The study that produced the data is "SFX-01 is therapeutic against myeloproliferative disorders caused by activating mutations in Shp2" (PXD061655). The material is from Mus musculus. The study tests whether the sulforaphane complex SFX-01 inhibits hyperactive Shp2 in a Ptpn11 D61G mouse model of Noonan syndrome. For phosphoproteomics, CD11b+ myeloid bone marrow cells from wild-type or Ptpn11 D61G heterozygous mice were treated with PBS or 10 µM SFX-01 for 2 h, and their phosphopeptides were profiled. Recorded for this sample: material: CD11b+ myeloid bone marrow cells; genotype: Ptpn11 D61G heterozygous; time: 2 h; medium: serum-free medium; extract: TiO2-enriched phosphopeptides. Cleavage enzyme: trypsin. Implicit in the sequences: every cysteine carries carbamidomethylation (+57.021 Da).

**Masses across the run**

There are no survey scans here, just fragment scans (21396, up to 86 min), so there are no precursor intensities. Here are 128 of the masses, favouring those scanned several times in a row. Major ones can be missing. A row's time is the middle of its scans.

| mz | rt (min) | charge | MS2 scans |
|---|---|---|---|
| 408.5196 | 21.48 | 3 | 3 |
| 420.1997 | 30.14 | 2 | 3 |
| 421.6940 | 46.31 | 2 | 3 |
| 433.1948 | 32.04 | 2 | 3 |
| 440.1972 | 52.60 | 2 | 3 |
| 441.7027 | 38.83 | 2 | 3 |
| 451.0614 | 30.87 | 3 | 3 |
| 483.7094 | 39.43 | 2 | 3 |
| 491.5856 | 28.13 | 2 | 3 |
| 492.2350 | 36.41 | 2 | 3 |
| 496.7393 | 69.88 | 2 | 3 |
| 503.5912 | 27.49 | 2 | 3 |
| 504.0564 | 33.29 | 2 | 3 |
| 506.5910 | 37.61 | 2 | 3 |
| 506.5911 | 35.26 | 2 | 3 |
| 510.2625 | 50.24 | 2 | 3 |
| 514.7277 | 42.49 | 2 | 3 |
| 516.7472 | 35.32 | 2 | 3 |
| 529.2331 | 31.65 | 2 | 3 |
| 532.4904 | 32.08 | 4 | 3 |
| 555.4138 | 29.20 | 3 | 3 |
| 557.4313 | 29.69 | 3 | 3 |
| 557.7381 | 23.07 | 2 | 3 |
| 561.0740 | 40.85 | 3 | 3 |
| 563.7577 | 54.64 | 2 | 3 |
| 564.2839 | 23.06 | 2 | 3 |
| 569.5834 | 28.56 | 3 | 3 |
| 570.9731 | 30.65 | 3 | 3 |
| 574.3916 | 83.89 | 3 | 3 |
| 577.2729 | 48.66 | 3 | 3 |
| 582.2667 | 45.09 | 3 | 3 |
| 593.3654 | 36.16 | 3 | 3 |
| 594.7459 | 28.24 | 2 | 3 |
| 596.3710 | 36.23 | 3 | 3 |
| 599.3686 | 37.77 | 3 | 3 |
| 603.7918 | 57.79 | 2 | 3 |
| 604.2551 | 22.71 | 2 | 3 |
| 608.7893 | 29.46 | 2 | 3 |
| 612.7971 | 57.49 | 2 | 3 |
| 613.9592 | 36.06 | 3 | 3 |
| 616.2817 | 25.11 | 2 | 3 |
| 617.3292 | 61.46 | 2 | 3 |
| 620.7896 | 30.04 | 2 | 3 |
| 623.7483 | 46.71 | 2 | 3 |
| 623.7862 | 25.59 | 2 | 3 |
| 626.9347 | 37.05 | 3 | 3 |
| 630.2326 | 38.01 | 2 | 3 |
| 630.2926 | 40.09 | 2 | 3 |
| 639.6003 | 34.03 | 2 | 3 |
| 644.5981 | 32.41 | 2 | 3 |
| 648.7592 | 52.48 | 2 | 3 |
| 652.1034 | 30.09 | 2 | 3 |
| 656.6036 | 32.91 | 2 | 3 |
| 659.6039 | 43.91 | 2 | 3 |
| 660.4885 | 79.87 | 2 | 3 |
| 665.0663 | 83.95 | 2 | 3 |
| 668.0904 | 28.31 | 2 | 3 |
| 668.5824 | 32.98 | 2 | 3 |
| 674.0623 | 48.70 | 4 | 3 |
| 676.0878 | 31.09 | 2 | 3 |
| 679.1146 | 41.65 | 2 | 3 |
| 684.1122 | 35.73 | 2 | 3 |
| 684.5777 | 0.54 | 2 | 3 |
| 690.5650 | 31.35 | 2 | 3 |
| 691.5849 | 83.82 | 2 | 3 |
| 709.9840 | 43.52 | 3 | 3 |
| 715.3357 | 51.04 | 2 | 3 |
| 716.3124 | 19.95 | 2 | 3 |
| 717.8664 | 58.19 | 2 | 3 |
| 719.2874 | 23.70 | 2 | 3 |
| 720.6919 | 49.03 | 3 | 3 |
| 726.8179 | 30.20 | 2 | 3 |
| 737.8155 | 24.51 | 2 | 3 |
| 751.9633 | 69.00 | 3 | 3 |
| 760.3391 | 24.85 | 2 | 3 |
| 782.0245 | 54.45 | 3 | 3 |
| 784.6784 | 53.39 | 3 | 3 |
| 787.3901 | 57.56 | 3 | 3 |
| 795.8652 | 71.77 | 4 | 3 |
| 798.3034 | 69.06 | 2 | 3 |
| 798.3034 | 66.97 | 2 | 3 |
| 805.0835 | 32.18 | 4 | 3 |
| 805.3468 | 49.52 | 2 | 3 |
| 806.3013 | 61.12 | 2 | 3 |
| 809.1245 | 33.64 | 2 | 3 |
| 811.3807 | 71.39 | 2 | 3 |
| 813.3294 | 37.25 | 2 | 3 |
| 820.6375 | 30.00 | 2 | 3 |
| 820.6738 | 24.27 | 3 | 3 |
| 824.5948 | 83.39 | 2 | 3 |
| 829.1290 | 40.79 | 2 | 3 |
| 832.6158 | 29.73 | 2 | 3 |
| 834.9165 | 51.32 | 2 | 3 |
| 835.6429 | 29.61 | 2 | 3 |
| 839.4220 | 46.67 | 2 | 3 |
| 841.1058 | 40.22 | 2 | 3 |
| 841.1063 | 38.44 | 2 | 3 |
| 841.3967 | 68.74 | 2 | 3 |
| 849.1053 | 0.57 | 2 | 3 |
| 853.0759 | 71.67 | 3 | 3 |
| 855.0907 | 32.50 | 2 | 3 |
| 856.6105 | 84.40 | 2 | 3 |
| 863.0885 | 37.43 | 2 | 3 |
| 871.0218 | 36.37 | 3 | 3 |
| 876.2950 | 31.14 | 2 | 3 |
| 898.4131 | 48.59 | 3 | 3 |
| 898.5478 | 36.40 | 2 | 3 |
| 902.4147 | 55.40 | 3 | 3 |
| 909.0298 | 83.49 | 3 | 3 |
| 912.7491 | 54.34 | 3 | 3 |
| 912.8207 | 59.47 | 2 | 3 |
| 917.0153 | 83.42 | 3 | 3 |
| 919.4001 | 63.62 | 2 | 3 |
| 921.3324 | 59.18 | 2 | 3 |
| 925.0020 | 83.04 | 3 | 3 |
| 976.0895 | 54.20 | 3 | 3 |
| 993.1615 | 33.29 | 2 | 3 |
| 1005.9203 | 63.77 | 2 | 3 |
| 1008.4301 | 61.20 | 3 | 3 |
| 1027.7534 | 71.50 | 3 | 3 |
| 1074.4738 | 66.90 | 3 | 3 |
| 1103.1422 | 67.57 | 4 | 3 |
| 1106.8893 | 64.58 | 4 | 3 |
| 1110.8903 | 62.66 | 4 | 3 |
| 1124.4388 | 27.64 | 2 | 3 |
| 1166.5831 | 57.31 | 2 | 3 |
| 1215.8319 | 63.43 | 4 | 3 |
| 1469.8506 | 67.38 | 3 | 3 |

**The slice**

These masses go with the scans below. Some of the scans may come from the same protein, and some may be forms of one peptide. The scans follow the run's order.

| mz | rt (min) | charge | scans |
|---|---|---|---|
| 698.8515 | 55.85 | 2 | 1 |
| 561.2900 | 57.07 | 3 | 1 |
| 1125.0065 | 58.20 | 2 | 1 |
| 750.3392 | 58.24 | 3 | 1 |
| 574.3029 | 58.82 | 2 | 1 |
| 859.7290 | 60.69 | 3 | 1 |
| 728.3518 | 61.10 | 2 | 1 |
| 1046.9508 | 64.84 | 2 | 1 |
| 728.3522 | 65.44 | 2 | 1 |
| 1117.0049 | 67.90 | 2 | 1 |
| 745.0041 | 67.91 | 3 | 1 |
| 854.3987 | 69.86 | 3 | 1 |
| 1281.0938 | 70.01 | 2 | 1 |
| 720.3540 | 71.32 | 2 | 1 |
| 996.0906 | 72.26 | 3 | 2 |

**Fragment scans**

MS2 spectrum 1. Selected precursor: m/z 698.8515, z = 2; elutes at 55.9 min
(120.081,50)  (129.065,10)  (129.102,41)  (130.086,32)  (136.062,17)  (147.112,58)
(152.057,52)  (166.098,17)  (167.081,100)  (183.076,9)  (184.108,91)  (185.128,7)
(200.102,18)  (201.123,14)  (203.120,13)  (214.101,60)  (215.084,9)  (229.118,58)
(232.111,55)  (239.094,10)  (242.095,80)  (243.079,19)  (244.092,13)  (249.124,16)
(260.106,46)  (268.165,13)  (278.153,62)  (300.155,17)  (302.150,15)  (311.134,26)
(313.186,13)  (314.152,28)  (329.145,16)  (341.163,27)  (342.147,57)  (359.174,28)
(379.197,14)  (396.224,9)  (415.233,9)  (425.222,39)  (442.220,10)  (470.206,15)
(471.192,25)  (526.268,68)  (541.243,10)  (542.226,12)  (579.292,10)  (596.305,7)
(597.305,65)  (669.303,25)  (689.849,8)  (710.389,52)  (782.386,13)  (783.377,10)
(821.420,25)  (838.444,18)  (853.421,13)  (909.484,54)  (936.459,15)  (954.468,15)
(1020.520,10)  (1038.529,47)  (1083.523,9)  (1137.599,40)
Fragment annotation: 147.112 -> y1 +K | 278.153 -> y2 +M | 425.222 -> y3 +F | 526.268 -> y4 +T | 597.305 -> y5 +A | 710.389 -> y6 +L | 838.444 -> y7 +Q | 909.484 -> y8 +A | 1038.529 -> y9 +E | 1137.599 -> y10 +V | 260.106 -> b2 +QM | 359.174 -> b3 +V | 129.102 -> y1-H2O | 130.086 -> y1-NH3 | 579.292 -> y5-H2O | 821.420 -> y7-NH3 | 1020.520 -> y9-H2O | 242.095 -> b2-H2O | 243.079 -> b2-NH3 | 341.163 -> b3-H2O | 342.147 -> b3-NH3 | 470.206 -> b4-H2O | 471.192 -> b4-NH3 | 541.243 -> b5-H2O | 542.226 -> b5-NH3 | 669.303 -> b6-H2O | 782.386 -> b7-H2O | 853.421 -> b8-H2O | 954.468 -> b9-H2O | 232.111 -> a2 | 689.849 -> precursor-H2O++ | 185.128 -> LA internal | 200.102 -> AQ internal | 201.123 -> VE-CO internal | 229.118 -> VE internal | 249.124 -> TF internal | 300.155 -> VEA internal | 311.134 -> EAQ-H2O internal | 313.186 -> AQL internal | 329.145 -> EAQ internal | 120.081 -> immonium F
Interpretation: QMVEAQLATFMK, probability 0.99
From: Protein S100-A9 (S100a9, P31725)

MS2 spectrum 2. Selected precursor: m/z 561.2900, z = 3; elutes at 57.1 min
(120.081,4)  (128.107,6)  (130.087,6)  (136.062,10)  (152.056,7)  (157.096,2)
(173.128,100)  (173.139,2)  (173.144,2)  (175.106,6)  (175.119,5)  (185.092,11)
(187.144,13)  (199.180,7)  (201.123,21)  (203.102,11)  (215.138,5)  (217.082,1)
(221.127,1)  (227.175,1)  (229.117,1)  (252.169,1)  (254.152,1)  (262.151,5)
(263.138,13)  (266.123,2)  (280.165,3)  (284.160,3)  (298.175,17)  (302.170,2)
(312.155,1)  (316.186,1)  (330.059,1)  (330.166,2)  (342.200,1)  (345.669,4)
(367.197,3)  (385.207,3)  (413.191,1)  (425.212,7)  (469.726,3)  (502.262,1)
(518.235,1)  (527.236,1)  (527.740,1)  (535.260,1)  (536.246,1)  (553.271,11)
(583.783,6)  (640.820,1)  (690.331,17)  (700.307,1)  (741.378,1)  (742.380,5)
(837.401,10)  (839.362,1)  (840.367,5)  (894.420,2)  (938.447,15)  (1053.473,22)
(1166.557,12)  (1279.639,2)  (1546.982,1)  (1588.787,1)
Fragment annotation: 175.119 -> y1 +R | 262.151 -> y2 +S | 425.212 -> y3 +Y | 553.271 -> y4 +Q | 690.331 -> y5 +H | 345.669 -> y5++ | 837.401 -> y6 +F | 938.447 -> y7 +T | 469.726 -> y7++ | 1053.473 -> y8 +D | 527.236 -> y8++ | 1166.557 -> y9 +I | 583.783 -> y9++ | 1279.639 -> y10 +I | 741.378 -> y12++ +TT | 201.123 -> b2 +SI | 302.170 -> b3 +T | 535.260 -> y4-H2O | 536.246 -> y4-NH3 | 518.235 -> y8-H2O++ | 284.160 -> b3-H2O | 385.207 -> b4-H2O | 173.128 -> a2 | 175.106 -> TT-CO internal | 185.092 -> TT-H2O internal | 187.144 -> IT-CO internal | 199.180 -> II-CO internal | 203.102 -> TT internal | 215.138 -> IT internal | 217.082 -> DT internal | 227.175 -> II internal | 229.117 -> ID internal | 266.123 -> HQ internal | 298.175 -> ITT-H2O internal | 312.155 -> IDT-H2O internal | 316.186 -> ITT internal | 330.166 -> IDT internal | 342.200 -> IID internal | 413.191 -> FHQ internal | 120.081 -> immonium F | 527.740 -> y8++ 13C
Interpretation: SITTIIDTFHQYSR, probability 0.99
From: Protein S100-A9 (S100a9, P31725)

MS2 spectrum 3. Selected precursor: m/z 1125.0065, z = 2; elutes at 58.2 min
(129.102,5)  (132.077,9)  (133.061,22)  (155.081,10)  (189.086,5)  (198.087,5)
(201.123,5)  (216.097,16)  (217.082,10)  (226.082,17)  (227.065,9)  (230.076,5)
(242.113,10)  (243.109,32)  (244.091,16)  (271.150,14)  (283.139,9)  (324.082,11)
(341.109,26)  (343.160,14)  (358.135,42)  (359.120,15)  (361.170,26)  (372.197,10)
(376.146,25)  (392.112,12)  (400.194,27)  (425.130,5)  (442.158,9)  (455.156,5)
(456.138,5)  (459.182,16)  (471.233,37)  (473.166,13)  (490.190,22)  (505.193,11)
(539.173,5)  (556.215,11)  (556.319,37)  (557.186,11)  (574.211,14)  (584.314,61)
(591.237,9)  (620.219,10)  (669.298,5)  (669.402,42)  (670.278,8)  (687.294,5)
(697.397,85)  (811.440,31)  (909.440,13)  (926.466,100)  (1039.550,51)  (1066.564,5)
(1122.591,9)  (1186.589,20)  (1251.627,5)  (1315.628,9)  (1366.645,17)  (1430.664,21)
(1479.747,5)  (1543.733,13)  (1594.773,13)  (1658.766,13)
Fragment annotation: 133.061 -> y1 +N | 376.146 -> y3 +QD | 490.190 -> y4 +N | 591.237 -> y5 +T | 271.150 -> b2 +RN | 400.194 -> b3 +E | 471.233 -> b4 +A | 584.314 -> b5 +L | 697.397 -> b6 +I | 811.440 -> b7 +N | 926.466 -> b8 +D | 1039.550 -> b9 +I | 1186.589 -> b10 +M(ox) | 1315.628 -> b11 +E | 1430.664 -> b12 +D | 1543.733 -> b13 +L | 1658.766 -> b14 +D | 230.076 -> y2-H2O | 358.135 -> y3-H2O | 359.120 -> y3-NH3 | 473.166 -> y4-NH3 | 574.211 -> y5-NH3 | 909.440 -> b8-NH3 | 1122.591 -> b10-CH4SO | 1251.627 -> b11-CH4SO | 1479.747 -> b13-CH4SO | 1594.773 -> b14-CH4SO | 372.197 -> a3 | 556.319 -> a5 | 669.402 -> a6 | 189.086 -> DT-CO internal | 198.087 -> TN-H2O internal | 216.097 -> TN internal | 217.082 -> DT internal | 226.082 -> NE-H2O internal | 243.109 -> NQ internal | 244.091 -> NE internal | 343.160 -> IND internal | 392.112 -> M(ox)ED internal | 459.182 -> DTNQ internal | 505.193 -> DIM(ox)E internal
Interpretation: RNEALINDIM(ox)EDLDTNQDN, probability 0.99
From: Protein S100-A9 (S100a9, P31725)

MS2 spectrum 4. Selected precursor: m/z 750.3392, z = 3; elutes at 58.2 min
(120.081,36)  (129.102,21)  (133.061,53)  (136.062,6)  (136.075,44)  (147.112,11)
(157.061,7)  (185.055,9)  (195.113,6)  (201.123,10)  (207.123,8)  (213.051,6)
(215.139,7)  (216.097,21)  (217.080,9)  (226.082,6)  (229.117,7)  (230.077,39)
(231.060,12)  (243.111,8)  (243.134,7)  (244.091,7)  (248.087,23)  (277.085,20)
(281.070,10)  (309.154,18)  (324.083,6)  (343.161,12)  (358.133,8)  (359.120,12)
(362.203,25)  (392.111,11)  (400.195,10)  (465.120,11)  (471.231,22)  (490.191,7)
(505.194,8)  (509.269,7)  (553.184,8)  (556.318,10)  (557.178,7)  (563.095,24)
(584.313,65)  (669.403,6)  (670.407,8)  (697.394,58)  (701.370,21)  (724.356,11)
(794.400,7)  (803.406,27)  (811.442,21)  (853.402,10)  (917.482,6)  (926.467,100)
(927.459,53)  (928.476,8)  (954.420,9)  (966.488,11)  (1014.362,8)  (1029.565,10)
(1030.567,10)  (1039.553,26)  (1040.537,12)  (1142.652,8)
Same neutral mass as scan 3, in a different charge state and at about the same time. The peaks in common include that scan's b4, b5, b6, b7, b8, b9, y1 and y4.
Fragment annotation: 133.061 -> y1 +N | 248.087 -> y2 +D | 490.191 -> y4 +NQ | 400.195 -> b3 +RNE | 471.231 -> b4 +A | 584.313 -> b5 +L | 697.394 -> b6 +I | 811.442 -> b7 +N | 926.467 -> b8 +D | 1039.553 -> b9 +I | 230.077 -> y2-H2O | 231.060 -> y2-NH3 | 358.133 -> y3-H2O | 359.120 -> y3-NH3 | 556.318 -> a5 | 669.403 -> a6 | 201.123 -> DI-CO internal | 216.097 -> TN internal | 217.080 -> DT internal | 226.082 -> NE-H2O internal | 229.117 -> DI internal | 243.111 -> NQ internal | 244.091 -> NE internal | 277.085 -> M(ox)E internal | 343.161 -> IND internal | 392.111 -> M(ox)ED internal | 505.194 -> DIM(ox)E internal
Interpretation: RNEALINDIM(ox)EDLDTNQDN, probability 0.99
From: Protein S100-A9 (S100a9, P31725)

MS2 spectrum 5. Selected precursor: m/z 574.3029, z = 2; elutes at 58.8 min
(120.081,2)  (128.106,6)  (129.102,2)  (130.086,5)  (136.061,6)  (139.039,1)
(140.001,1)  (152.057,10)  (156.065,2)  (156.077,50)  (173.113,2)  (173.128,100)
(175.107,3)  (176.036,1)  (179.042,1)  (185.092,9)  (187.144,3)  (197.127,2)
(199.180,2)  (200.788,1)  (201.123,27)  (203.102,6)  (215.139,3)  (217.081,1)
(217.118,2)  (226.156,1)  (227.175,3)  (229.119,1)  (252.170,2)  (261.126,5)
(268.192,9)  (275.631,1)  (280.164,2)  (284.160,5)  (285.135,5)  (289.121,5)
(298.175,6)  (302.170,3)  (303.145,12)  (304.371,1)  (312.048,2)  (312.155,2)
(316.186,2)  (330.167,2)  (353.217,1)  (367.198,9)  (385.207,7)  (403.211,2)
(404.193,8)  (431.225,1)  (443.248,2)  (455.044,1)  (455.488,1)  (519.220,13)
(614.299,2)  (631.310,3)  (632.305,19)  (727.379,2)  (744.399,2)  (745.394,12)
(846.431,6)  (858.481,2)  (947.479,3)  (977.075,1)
Relative to scan 2, the neutral mass is about 534.26 Da lighter. Recurring here: scan 2's b2 and b3. Shifted by that mass: that scan's y5 to 156.077 (y1 here), y6 to 303.145 (y2 here), y7 to 404.193 (y3 here), y8 to 519.220 (y4 here), y9 to 632.305 (y5 here).
Fragment annotation: 156.077 -> y1 +H | 303.145 -> y2 +F | 404.193 -> y3 +T | 519.220 -> y4 +D | 632.305 -> y5 +I | 745.394 -> y6 +I | 846.431 -> y7 +T | 947.479 -> y8 +T | 201.123 -> b2 +SI | 302.170 -> b3 +T | 285.135 -> y2-H2O | 614.299 -> y5-H2O | 727.379 -> y6-H2O | 284.160 -> b3-H2O | 385.207 -> b4-H2O | 173.128 -> a2 | 175.107 -> TT-CO internal | 185.092 -> TT-H2O internal | 187.144 -> IT-CO internal | 197.127 -> IT-H2O internal | 199.180 -> II-CO internal | 203.102 -> TT internal | 215.139 -> IT internal | 217.081 -> DT internal | 227.175 -> II internal | 229.119 -> ID internal | 298.175 -> ITT-H2O internal | 312.155 -> IDT-H2O internal | 316.186 -> ITT internal | 330.167 -> IDT internal | 443.248 -> TIID internal | 120.081 -> immonium F
Interpretation: SITTIIDTFH, probability 0.99
From: Protein S100-A9 (S100a9, P31725)

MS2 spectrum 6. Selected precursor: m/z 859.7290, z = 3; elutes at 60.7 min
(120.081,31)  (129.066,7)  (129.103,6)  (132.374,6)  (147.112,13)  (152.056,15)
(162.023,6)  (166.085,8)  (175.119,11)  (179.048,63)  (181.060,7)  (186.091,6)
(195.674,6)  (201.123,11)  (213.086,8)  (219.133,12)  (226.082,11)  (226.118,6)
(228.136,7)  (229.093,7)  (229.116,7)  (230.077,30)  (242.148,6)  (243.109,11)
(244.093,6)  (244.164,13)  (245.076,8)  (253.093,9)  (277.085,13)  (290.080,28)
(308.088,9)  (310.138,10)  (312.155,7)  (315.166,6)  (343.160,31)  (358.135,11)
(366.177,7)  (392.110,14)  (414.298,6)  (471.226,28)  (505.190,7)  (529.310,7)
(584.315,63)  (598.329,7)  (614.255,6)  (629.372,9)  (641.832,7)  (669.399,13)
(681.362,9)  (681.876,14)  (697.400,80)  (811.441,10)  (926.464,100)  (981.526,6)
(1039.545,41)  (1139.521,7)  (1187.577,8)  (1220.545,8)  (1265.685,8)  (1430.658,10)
Against scan 3, this peptide measures about 328.17 Da heavier. The peaks in common include scan 3's b4, b5, b6, b7, b8, b9 and b12.
Fragment annotation: 219.133 -> y2 +LS | 471.226 -> b4 | 584.315 -> b5 +L | 697.400 -> b6 +I | 811.441 -> b7 +N | 926.464 -> b8 +D | 1039.545 -> b9 +I | 1430.658 -> b12 +M(ox)ED | 201.123 -> y2-H2O | 669.399 -> a6 | 343.160 -> IND internal | 358.135 -> NQD internal | 392.110 -> M(ox)ED internal
Interpretation: RNEALINDIM(ox)EDLDTNQDNQLS, probability 0.90
From: Protein S100-A9 (S100a9, P31725)

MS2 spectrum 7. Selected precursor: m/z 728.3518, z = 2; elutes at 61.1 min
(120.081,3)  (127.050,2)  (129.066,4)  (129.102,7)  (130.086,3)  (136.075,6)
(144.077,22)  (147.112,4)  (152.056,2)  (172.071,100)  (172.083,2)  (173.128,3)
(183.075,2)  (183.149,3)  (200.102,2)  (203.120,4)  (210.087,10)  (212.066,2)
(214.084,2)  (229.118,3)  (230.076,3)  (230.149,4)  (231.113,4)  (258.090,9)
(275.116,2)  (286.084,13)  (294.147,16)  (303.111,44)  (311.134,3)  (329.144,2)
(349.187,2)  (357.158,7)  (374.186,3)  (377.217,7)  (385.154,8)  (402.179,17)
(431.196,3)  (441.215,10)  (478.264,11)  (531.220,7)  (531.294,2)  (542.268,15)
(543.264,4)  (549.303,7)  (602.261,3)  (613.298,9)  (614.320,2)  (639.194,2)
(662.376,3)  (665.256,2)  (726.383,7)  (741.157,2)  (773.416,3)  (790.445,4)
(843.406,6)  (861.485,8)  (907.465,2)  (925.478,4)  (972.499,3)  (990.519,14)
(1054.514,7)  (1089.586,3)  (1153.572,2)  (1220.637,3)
Fragment annotation: 147.112 -> y1 +K | 294.147 -> y2 +M(ox) | 441.215 -> y3 +F | 542.268 -> y4 +T | 613.298 -> y5 +A | 726.383 -> y6 +L | 925.478 -> y8 +AQ | 1054.514 -> y9 +E | 172.071 -> b1 +(carb)-Q | 303.111 -> b2 +M | 402.179 -> b3 +V | 531.220 -> b4 +E | 602.261 -> b5 +A | 843.406 -> b7 +QL | 129.102 -> y1-H2O | 130.086 -> y1-NH3 | 230.149 -> y2-CH4SO | 377.217 -> y3-CH4SO | 478.264 -> y4-CH4SO | 549.303 -> y5-CH4SO | 790.445 -> y7-CH4SO | 861.485 -> y8-CH4SO | 907.465 -> y8-H2O | 990.519 -> y9-CH4SO | 1089.586 -> y10-CH4SO | 1220.637 -> y11-CH4SO | 286.084 -> b2-NH3 | 385.154 -> b3-NH3 | 144.077 -> a1 | 275.116 -> a2 | 374.186 -> a3 | 200.102 -> AQ internal | 203.120 -> MV-CO internal | 229.118 -> VE internal | 231.113 -> MV internal | 311.134 -> EAQ-H2O internal | 329.144 -> EAQ internal | 431.196 -> MVEA internal | 120.081 -> immonium F
Interpretation: (carb)-QMVEAQLATFM(ox)K, probability 0.90
From: Protein S100-A9 (S100a9, P31725)

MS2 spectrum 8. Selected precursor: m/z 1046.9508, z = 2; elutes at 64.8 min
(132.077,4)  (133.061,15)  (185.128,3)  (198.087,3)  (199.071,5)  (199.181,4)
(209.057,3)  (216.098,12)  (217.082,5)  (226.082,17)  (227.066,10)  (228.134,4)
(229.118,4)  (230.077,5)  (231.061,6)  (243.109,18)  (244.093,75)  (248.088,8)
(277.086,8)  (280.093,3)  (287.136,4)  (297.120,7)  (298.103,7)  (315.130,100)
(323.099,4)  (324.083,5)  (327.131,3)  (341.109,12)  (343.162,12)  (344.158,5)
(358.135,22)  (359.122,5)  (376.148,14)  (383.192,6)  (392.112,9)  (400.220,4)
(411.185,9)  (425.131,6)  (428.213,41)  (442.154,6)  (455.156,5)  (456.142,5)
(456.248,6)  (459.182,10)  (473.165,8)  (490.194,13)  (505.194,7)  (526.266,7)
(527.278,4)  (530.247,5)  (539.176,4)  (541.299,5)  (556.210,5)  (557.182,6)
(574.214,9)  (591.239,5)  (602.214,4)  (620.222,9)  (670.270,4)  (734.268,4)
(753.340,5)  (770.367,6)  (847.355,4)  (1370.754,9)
Relative to scan 4, the neutral mass is about 156.11 Da lighter. The peaks in common include that scan's y1, y2 and y4. Moved by the same mass: scan 4's b3 to 244.093 (b2 here), b4 to 315.130 (b3 here), b5 to 428.213 (b4 here), b6 to 541.299 (b5 here), b8 to 770.367 (b7 here).
Fragment annotation: 133.061 -> y1 +N | 248.088 -> y2 +D | 376.148 -> y3 +Q | 490.194 -> y4 +N | 591.239 -> y5 +T | 244.093 -> b2 +NE | 315.130 -> b3 +A | 428.213 -> b4 +L | 541.299 -> b5 +I | 770.367 -> b7 +ND | 230.077 -> y2-H2O | 231.061 -> y2-NH3 | 358.135 -> y3-H2O | 359.122 -> y3-NH3 | 473.165 -> y4-NH3 | 574.214 -> y5-NH3 | 226.082 -> b2-H2O | 227.066 -> b2-NH3 | 297.120 -> b3-H2O | 298.103 -> b3-NH3 | 411.185 -> b4-NH3 | 753.340 -> b7-NH3 | 216.098 -> a2 | 287.136 -> a3 | 400.220 -> a4 | 185.128 -> AL internal | 199.071 -> DT-H2O internal | 217.082 -> DT internal | 228.134 -> IN internal | 229.118 -> DI internal | 243.109 -> NQ internal | 277.086 -> M(ox)E internal | 343.162 -> IND internal | 344.158 -> TNQ internal | 392.112 -> M(ox)ED internal | 456.248 -> LIND internal | 459.182 -> DTNQ internal | 505.194 -> DIM(ox)E internal
Interpretation: NEALINDIM(ox)EDLDTNQDN, probability 0.99
From: Protein S100-A9 (S100a9, P31725)

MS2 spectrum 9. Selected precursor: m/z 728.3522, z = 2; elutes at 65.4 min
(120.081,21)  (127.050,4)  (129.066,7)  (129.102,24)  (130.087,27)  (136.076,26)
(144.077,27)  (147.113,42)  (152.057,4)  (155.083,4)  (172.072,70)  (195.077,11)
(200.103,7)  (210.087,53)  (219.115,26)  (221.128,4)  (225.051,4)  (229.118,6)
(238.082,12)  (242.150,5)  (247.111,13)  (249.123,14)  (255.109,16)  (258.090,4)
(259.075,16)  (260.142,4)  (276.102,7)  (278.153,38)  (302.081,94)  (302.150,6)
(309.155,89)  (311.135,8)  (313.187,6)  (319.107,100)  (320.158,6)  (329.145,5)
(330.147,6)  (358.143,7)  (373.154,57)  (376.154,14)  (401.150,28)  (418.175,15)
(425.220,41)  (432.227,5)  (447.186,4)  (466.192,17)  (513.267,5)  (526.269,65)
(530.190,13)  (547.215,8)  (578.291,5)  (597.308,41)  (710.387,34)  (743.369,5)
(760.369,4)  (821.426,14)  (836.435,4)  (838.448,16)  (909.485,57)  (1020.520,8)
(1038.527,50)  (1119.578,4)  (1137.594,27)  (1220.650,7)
Against scan 1, the neutral mass is about 59.00 Da heavier. The peaks in common include that scan's y3, y4, y5, y6, y7, y8, y9 and y10. Shifted by that mass: that scan's b2 to 319.107, b3 to 418.175.
Fragment annotation: 147.113 -> y1 +K | 278.153 -> y2 +M | 425.220 -> y3 +F | 526.269 -> y4 +T | 597.308 -> y5 +A | 710.387 -> y6 +L | 838.448 -> y7 +Q | 909.485 -> y8 +A | 1038.527 -> y9 +E | 1137.594 -> y10 +V | 172.072 -> b1 +(carb)-Q | 319.107 -> b2 +M(ox) | 418.175 -> b3 +V | 547.215 -> b4 +E | 129.102 -> y1-H2O | 130.087 -> y1-NH3 | 260.142 -> y2-H2O | 821.426 -> y7-NH3 | 1020.520 -> y9-H2O | 1119.578 -> y10-H2O | 255.109 -> b2-CH4SO | 302.081 -> b2-NH3 | 401.150 -> b3-NH3 | 530.190 -> b4-NH3 | 144.077 -> a1 | 200.103 -> AQ internal | 219.115 -> M(ox)V-CO internal | 221.128 -> TF-CO internal | 229.118 -> VE internal | 242.150 -> QL internal | 247.111 -> M(ox)V internal | 249.123 -> TF internal | 302.150 -> ATF-H2O internal | 311.135 -> EAQ-H2O internal | 313.187 -> AQL internal | 320.158 -> ATF internal | 329.145 -> EAQ internal | 358.143 -> M(ox)VE-H2O internal | 376.154 -> M(ox)VE internal | 120.081 -> immonium F
Interpretation: (carb)-QM(ox)VEAQLATFMK, probability 0.90
From: Protein S100-A9 (S100a9, P31725)

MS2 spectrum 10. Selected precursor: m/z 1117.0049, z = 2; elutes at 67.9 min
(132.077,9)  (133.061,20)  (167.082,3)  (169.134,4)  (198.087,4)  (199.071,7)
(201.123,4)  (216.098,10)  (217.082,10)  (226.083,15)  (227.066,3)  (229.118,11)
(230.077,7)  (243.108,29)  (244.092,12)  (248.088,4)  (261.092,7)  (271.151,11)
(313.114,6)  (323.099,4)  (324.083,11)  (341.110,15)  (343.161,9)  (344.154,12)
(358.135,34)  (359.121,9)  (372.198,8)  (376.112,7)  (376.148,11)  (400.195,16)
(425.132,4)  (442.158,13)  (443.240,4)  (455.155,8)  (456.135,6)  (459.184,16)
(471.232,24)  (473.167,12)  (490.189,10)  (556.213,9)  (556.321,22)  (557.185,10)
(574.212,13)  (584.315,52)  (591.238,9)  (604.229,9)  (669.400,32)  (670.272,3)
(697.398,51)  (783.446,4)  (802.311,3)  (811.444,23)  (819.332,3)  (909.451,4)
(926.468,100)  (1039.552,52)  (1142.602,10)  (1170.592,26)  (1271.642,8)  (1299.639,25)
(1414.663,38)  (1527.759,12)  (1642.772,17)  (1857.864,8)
Against scan 4, this peptide measures about 16.00 Da lighter. Shared peaks include that scan's b5, b6, b7, b8, b9, y1, y2 and y4.
Fragment annotation: 133.061 -> y1 +N | 248.088 -> y2 +D | 376.148 -> y3 +Q | 490.189 -> y4 +N | 591.238 -> y5 +T | 271.151 -> b2 +RN | 400.195 -> b3 +E | 471.232 -> b4 +A | 584.315 -> b5 +L | 697.398 -> b6 +I | 811.444 -> b7 +N | 926.468 -> b8 +D | 1039.552 -> b9 +I | 1170.592 -> b10 +M | 1299.639 -> b11 +E | 1414.663 -> b12 +D | 1527.759 -> b13 +L | 1642.772 -> b14 +D | 1857.864 -> b16 +TN | 230.077 -> y2-H2O | 358.135 -> y3-H2O | 359.121 -> y3-NH3 | 473.167 -> y4-NH3 | 574.212 -> y5-NH3 | 909.451 -> b8-NH3 | 372.198 -> a3 | 443.240 -> a4 | 556.321 -> a5 | 669.400 -> a6 | 783.446 -> a7 | 1142.602 -> a10 | 1271.642 -> a11 | 198.087 -> TN-H2O internal | 199.071 -> DT-H2O internal | 201.123 -> DI-CO internal | 216.098 -> TN internal | 217.082 -> DT internal | 226.083 -> NE-H2O internal | 229.118 -> DI internal | 243.108 -> NQ internal | 244.092 -> NE internal | 261.092 -> ME internal | 343.161 -> IND internal | 344.154 -> TNQ internal | 459.184 -> DTNQ internal
Interpretation: RNEALINDIMEDLDTNQDN, probability 0.99
From: Protein S100-A9 (S100a9, P31725)

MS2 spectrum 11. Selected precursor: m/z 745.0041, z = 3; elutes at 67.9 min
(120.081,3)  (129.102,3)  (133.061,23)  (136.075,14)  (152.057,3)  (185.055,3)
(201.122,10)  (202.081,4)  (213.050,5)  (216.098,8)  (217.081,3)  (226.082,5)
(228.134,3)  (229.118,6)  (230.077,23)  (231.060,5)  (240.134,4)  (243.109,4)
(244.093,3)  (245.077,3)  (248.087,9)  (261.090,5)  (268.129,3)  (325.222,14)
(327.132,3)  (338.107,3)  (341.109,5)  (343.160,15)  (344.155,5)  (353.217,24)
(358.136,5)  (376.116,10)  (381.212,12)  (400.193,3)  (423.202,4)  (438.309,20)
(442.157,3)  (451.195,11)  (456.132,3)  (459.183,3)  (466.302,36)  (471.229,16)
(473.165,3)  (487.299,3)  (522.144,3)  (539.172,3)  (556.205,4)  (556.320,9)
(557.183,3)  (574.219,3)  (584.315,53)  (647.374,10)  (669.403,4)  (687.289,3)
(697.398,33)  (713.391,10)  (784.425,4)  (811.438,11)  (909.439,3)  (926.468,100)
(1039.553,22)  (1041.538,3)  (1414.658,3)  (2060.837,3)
The same neutral mass as scan 10, in a different charge state and at about the same time. Recurring here: scan 10's b5, b6, b7, b8, b9, b12, y1 and y2.
Fragment annotation: 133.061 -> y1 +N | 248.087 -> y2 +D | 400.193 -> b3 +RNE | 471.229 -> b4 +A | 584.315 -> b5 +L | 697.398 -> b6 +I | 811.438 -> b7 +N | 926.468 -> b8 +D | 1039.553 -> b9 +I | 1414.658 -> b12 +MED | 230.077 -> y2-H2O | 231.060 -> y2-NH3 | 358.136 -> y3-H2O | 473.165 -> y4-NH3 | 909.439 -> b8-NH3 | 556.320 -> a5 | 669.403 -> a6 | 201.122 -> DI-CO internal | 216.098 -> TN internal | 217.081 -> DT internal | 226.082 -> NE-H2O internal | 228.134 -> IN internal | 229.118 -> DI internal | 243.109 -> NQ internal | 244.093 -> NE internal | 245.077 -> ED internal | 261.090 -> ME internal | 343.160 -> IND internal | 344.155 -> TNQ internal | 376.116 -> MED internal | 459.183 -> DTNQ internal
Interpretation: RNEALINDIMEDLDTNQDN, probability 0.99
From: Protein S100-A9 (S100a9, P31725)

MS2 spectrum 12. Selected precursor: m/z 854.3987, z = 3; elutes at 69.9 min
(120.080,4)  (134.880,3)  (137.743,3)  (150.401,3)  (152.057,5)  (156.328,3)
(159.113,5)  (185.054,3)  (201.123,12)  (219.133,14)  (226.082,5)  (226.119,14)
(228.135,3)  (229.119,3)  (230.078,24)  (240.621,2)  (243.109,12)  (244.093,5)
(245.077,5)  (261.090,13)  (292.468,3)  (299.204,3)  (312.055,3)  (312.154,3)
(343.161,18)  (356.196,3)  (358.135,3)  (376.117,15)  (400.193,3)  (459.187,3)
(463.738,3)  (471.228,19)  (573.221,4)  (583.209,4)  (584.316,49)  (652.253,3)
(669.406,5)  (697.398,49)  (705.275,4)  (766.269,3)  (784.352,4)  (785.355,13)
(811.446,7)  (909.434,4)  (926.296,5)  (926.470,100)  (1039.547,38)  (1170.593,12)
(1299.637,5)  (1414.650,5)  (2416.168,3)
Relative to scan 6, the neutral mass is about 15.99 Da lighter. Shared peaks include that scan's b4, b5, b6, b7, b8, b9 and y2. Shifted by that mass: that scan's b12 to 1414.650.
Fragment annotation: 219.133 -> y2 +LS | 400.193 -> b3 +RNE | 471.228 -> b4 +A | 584.316 -> b5 +L | 697.398 -> b6 +I | 811.446 -> b7 +N | 926.470 -> b8 +D | 463.738 -> b8++ | 1039.547 -> b9 +I | 1170.593 -> b10 +M | 1299.637 -> b11 +E | 1414.650 -> b12 +D | 201.123 -> y2-H2O | 909.434 -> b8-NH3 | 669.406 -> a6 | 226.082 -> NE-H2O internal | 228.135 -> IN internal | 229.119 -> DI internal | 230.078 -> ND internal | 243.109 -> NQ internal | 244.093 -> NE internal | 245.077 -> ED internal | 261.090 -> ME internal | 343.161 -> IND internal | 358.135 -> NQD internal | 376.117 -> MED internal
Interpretation: RNEALINDIMEDLDTNQDNQLS, probability 0.99
From: Protein S100-A9 (S100a9, P31725)

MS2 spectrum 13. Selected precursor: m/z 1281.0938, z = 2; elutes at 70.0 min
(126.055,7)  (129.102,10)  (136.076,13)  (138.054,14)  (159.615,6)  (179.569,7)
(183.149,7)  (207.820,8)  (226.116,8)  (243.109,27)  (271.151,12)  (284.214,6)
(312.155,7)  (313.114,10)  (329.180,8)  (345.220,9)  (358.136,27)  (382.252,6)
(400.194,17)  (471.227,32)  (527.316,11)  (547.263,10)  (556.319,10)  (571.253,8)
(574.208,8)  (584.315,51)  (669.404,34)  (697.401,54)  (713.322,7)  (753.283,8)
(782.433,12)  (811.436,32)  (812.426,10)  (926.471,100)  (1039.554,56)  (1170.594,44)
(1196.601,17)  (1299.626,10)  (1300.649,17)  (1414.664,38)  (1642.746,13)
Same neutral mass as scan 12, in a different charge state and at about the same time. The peaks in common include that scan's b5, b6, b7, b8, b9, b10, b11 and b12.
Fragment annotation: 271.151 -> b2 +RN | 400.194 -> b3 +E | 471.227 -> b4 +A | 584.315 -> b5 +L | 697.401 -> b6 +I | 811.436 -> b7 +N | 926.471 -> b8 +D | 1039.554 -> b9 +I | 1170.594 -> b10 +M | 1299.626 -> b11 +E | 1414.664 -> b12 +D | 329.180 -> y3-H2O | 556.319 -> a5 | 669.404 -> a6 | 243.109 -> NQ internal | 358.136 -> NQD internal
Interpretation: RNEALINDIMEDLDTNQDNQLS, probability 0.99
From: Protein S100-A9 (S100a9, P31725)

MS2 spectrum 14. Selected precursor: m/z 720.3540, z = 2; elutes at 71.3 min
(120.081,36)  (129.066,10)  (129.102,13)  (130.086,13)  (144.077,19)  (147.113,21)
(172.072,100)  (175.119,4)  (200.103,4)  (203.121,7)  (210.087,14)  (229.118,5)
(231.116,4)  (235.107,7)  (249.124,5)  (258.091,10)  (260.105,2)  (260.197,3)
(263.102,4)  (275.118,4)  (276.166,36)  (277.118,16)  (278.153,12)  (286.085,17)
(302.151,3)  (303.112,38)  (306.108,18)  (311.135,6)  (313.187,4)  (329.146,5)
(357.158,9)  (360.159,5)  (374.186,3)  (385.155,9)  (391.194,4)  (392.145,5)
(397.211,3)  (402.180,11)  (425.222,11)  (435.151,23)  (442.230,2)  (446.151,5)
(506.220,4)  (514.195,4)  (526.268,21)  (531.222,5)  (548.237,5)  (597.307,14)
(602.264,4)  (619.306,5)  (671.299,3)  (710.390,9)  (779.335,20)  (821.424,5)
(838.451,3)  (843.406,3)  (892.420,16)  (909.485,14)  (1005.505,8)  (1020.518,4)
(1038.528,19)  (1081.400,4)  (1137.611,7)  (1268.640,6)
Compared with scan 7, this peptide measures about 16.00 Da lighter. Shared peaks include that scan's b1, b2, b3, b4, b5, b7 and y1. Shifted by that mass: that scan's y2 to 278.153, y3 to 425.222, y4 to 526.268, y5 to 597.307, y6 to 710.390.
Fragment annotation: 147.113 -> y1 +K | 278.153 -> y2 +M | 425.222 -> y3 +F | 526.268 -> y4 +T | 597.307 -> y5 +A | 710.390 -> y6 +L | 838.451 -> y7 +Q | 909.485 -> y8 +A | 1038.528 -> y9 +E | 1268.640 -> y11 +MV | 172.072 -> b1 +(carb)-Q | 303.112 -> b2 +M | 402.180 -> b3 +V | 531.222 -> b4 +E | 602.264 -> b5 +A | 843.406 -> b7 +QL | 129.102 -> y1-H2O | 130.086 -> y1-NH3 | 821.424 -> y7-NH3 | 1020.518 -> y9-H2O | 286.085 -> b2-NH3 | 385.155 -> b3-NH3 | 514.195 -> b4-NH3 | 144.077 -> a1 | 275.118 -> a2 | 374.186 -> a3 | 200.103 -> AQ internal | 203.121 -> MV-CO internal | 229.118 -> VE internal | 231.116 -> MV internal | 249.124 -> TF internal | 311.135 -> EAQ-H2O internal | 313.187 -> AQL internal | 329.146 -> EAQ internal | 360.159 -> MVE internal | 442.230 -> EAQL internal | 120.081 -> immonium F
Interpretation: (carb)-QMVEAQLATFMK, probability 0.90
From: Protein S100-A9 (S100a9, P31725)

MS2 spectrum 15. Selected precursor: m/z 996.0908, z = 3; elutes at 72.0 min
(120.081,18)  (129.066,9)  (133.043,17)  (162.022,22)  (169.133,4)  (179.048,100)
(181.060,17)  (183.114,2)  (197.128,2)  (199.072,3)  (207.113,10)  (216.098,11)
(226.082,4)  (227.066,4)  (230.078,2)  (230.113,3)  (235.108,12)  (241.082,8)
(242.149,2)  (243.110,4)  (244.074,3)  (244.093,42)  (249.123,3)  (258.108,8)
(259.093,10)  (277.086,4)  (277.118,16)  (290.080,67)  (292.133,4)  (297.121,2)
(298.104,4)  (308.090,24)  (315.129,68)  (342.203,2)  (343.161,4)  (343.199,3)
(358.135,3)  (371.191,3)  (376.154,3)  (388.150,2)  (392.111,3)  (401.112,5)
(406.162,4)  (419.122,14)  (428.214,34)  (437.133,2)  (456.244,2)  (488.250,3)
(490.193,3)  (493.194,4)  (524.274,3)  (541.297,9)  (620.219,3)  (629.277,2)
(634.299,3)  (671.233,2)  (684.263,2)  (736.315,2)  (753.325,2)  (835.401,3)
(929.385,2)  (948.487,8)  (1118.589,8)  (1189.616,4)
Against scan 8, this peptide measures about 893.36 Da heavier. The peaks in common include scan 8's b2, b3, b4 and b5.
Fragment annotation: 179.048 -> y1 +C | 308.090 -> y2 +E | 437.133 -> y3 +E | 671.233 -> y5 +SF | 244.093 -> b2 +NE | 315.129 -> b3 +A | 428.214 -> b4 +L | 541.297 -> b5 +I | 290.080 -> y2-H2O | 419.122 -> y3-H2O | 226.082 -> b2-H2O | 227.066 -> b2-NH3 | 297.121 -> b3-H2O | 298.104 -> b3-NH3 | 524.274 -> b5-NH3 | 216.098 -> a2 | 207.113 -> SF-CO internal | 230.078 -> ND internal | 235.108 -> SF internal | 241.082 -> EE-H2O internal | 242.149 -> QL internal | 243.110 -> NQ internal | 249.123 -> FE-CO internal | 259.093 -> EE internal | 277.086 -> M(ox)E internal | 277.118 -> FE internal | 343.161 -> IND internal | 358.135 -> NQD internal | 376.154 -> DIM(ox) internal | 388.150 -> FEE-H2O internal | 392.111 -> M(ox)ED internal | 406.162 -> FEE internal | 456.244 -> LIND internal | 490.193 -> NDIM(ox) internal | 493.194 -> SFEE internal | 120.081 -> immonium F | 133.043 -> immonium C(cam)
Interpretation: NEALINDIM(ox)EDLDTNQDNQLSFEEC, probability 0.90
From: Protein S100-A9 (S100a9, P31725)

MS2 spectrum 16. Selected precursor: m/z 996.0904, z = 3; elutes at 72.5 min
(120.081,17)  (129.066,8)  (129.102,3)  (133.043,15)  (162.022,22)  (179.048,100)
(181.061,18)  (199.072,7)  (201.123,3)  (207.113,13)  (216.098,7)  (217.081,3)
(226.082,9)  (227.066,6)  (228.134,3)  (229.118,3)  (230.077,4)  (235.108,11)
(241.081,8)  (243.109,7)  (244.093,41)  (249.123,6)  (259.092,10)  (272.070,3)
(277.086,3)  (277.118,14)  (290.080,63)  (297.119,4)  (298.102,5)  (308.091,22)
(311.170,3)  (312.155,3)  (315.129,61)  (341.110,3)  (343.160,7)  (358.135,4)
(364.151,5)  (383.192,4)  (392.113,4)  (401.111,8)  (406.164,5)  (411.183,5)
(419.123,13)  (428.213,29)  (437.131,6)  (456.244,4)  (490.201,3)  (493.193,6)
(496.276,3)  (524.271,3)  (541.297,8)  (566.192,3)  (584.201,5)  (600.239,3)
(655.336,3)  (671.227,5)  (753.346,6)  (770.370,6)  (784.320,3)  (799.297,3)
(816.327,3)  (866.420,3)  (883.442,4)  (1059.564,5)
The same precursor as scan 15. Shared peaks include that scan's b2, b3, b4, b5, y1, y2, y3 and y5.
Fragment annotation: 179.048 -> y1 +C | 308.091 -> y2 +E | 437.131 -> y3 +E | 584.201 -> y4 +F | 671.227 -> y5 +S | 784.320 -> y6 +L | 244.093 -> b2 +NE | 315.129 -> b3 +A | 428.213 -> b4 +L | 541.297 -> b5 +I | 655.336 -> b6 +N | 770.370 -> b7 +D | 883.442 -> b8 +I | 290.080 -> y2-H2O | 419.123 -> y3-H2O | 566.192 -> y4-H2O | 226.082 -> b2-H2O | 227.066 -> b2-NH3 | 297.119 -> b3-H2O | 298.102 -> b3-NH3 | 411.183 -> b4-NH3 | 524.271 -> b5-NH3 | 753.346 -> b7-NH3 | 866.420 -> b8-NH3 | 216.098 -> a2 | 199.072 -> DT-H2O internal | 201.123 -> LS internal | 207.113 -> SF-CO internal | 217.081 -> DT internal | 228.134 -> IN internal | 229.118 -> DI internal | 230.077 -> ND internal | 235.108 -> SF internal | 241.081 -> EE-H2O internal | 243.109 -> NQ internal | 249.123 -> FE-CO internal | 259.092 -> EE internal | 277.086 -> M(ox)E internal | 277.118 -> FE internal | 343.160 -> IND internal | 358.135 -> NQD internal | 364.151 -> SFE internal | 392.113 -> M(ox)ED internal | 456.244 -> LIND internal | 493.193 -> SFEE internal | 120.081 -> immonium F | 133.043 -> immonium C(cam)
Interpretation: NEALINDIM(ox)EDLDTNQDNQLSFEEC, probability 0.99
From: Protein S100-A9 (S100a9, P31725)

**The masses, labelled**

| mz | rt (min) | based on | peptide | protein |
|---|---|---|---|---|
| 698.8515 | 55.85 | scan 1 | QMVEAQLATFMK | S100a9 |
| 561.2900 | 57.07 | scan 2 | SITTIIDTFHQYSR | S100a9 |
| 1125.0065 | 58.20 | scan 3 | RNEALINDIM(ox)EDLDTNQDN | S100a9 |
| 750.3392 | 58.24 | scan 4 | RNEALINDIM(ox)EDLDTNQDN | S100a9 |
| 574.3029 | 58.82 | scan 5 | SITTIIDTFH | S100a9 |
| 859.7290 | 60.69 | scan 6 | RNEALINDIM(ox)EDLDTNQDNQLS | S100a9 |
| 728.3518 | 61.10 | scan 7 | (carb)-QMVEAQLATFM(ox)K | S100a9 |
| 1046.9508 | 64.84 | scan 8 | NEALINDIM(ox)EDLDTNQDN | S100a9 |
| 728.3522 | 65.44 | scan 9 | (carb)-QM(ox)VEAQLATFMK | S100a9 |
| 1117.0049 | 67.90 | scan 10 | RNEALINDIMEDLDTNQDN | S100a9 |
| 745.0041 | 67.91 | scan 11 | RNEALINDIMEDLDTNQDN | S100a9 |
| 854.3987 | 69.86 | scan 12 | RNEALINDIMEDLDTNQDNQLS | S100a9 |
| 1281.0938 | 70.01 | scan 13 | RNEALINDIMEDLDTNQDNQLS | S100a9 |
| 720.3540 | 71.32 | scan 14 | (carb)-QMVEAQLATFMK | S100a9 |
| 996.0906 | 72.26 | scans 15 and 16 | NEALINDIM(ox)EDLDTNQDNQLSFEEC | S100a9 |

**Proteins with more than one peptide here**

- Scans 1, 2, 3, 4, 5, 6, 7, 8, 9, 10, 11, 12, 13, 14, 15 and 16: 7 peptides of Protein S100-A9 (S100a9, P31725). These scans cover residues 12-25, 40-51 and 55-80 of its 113 residues.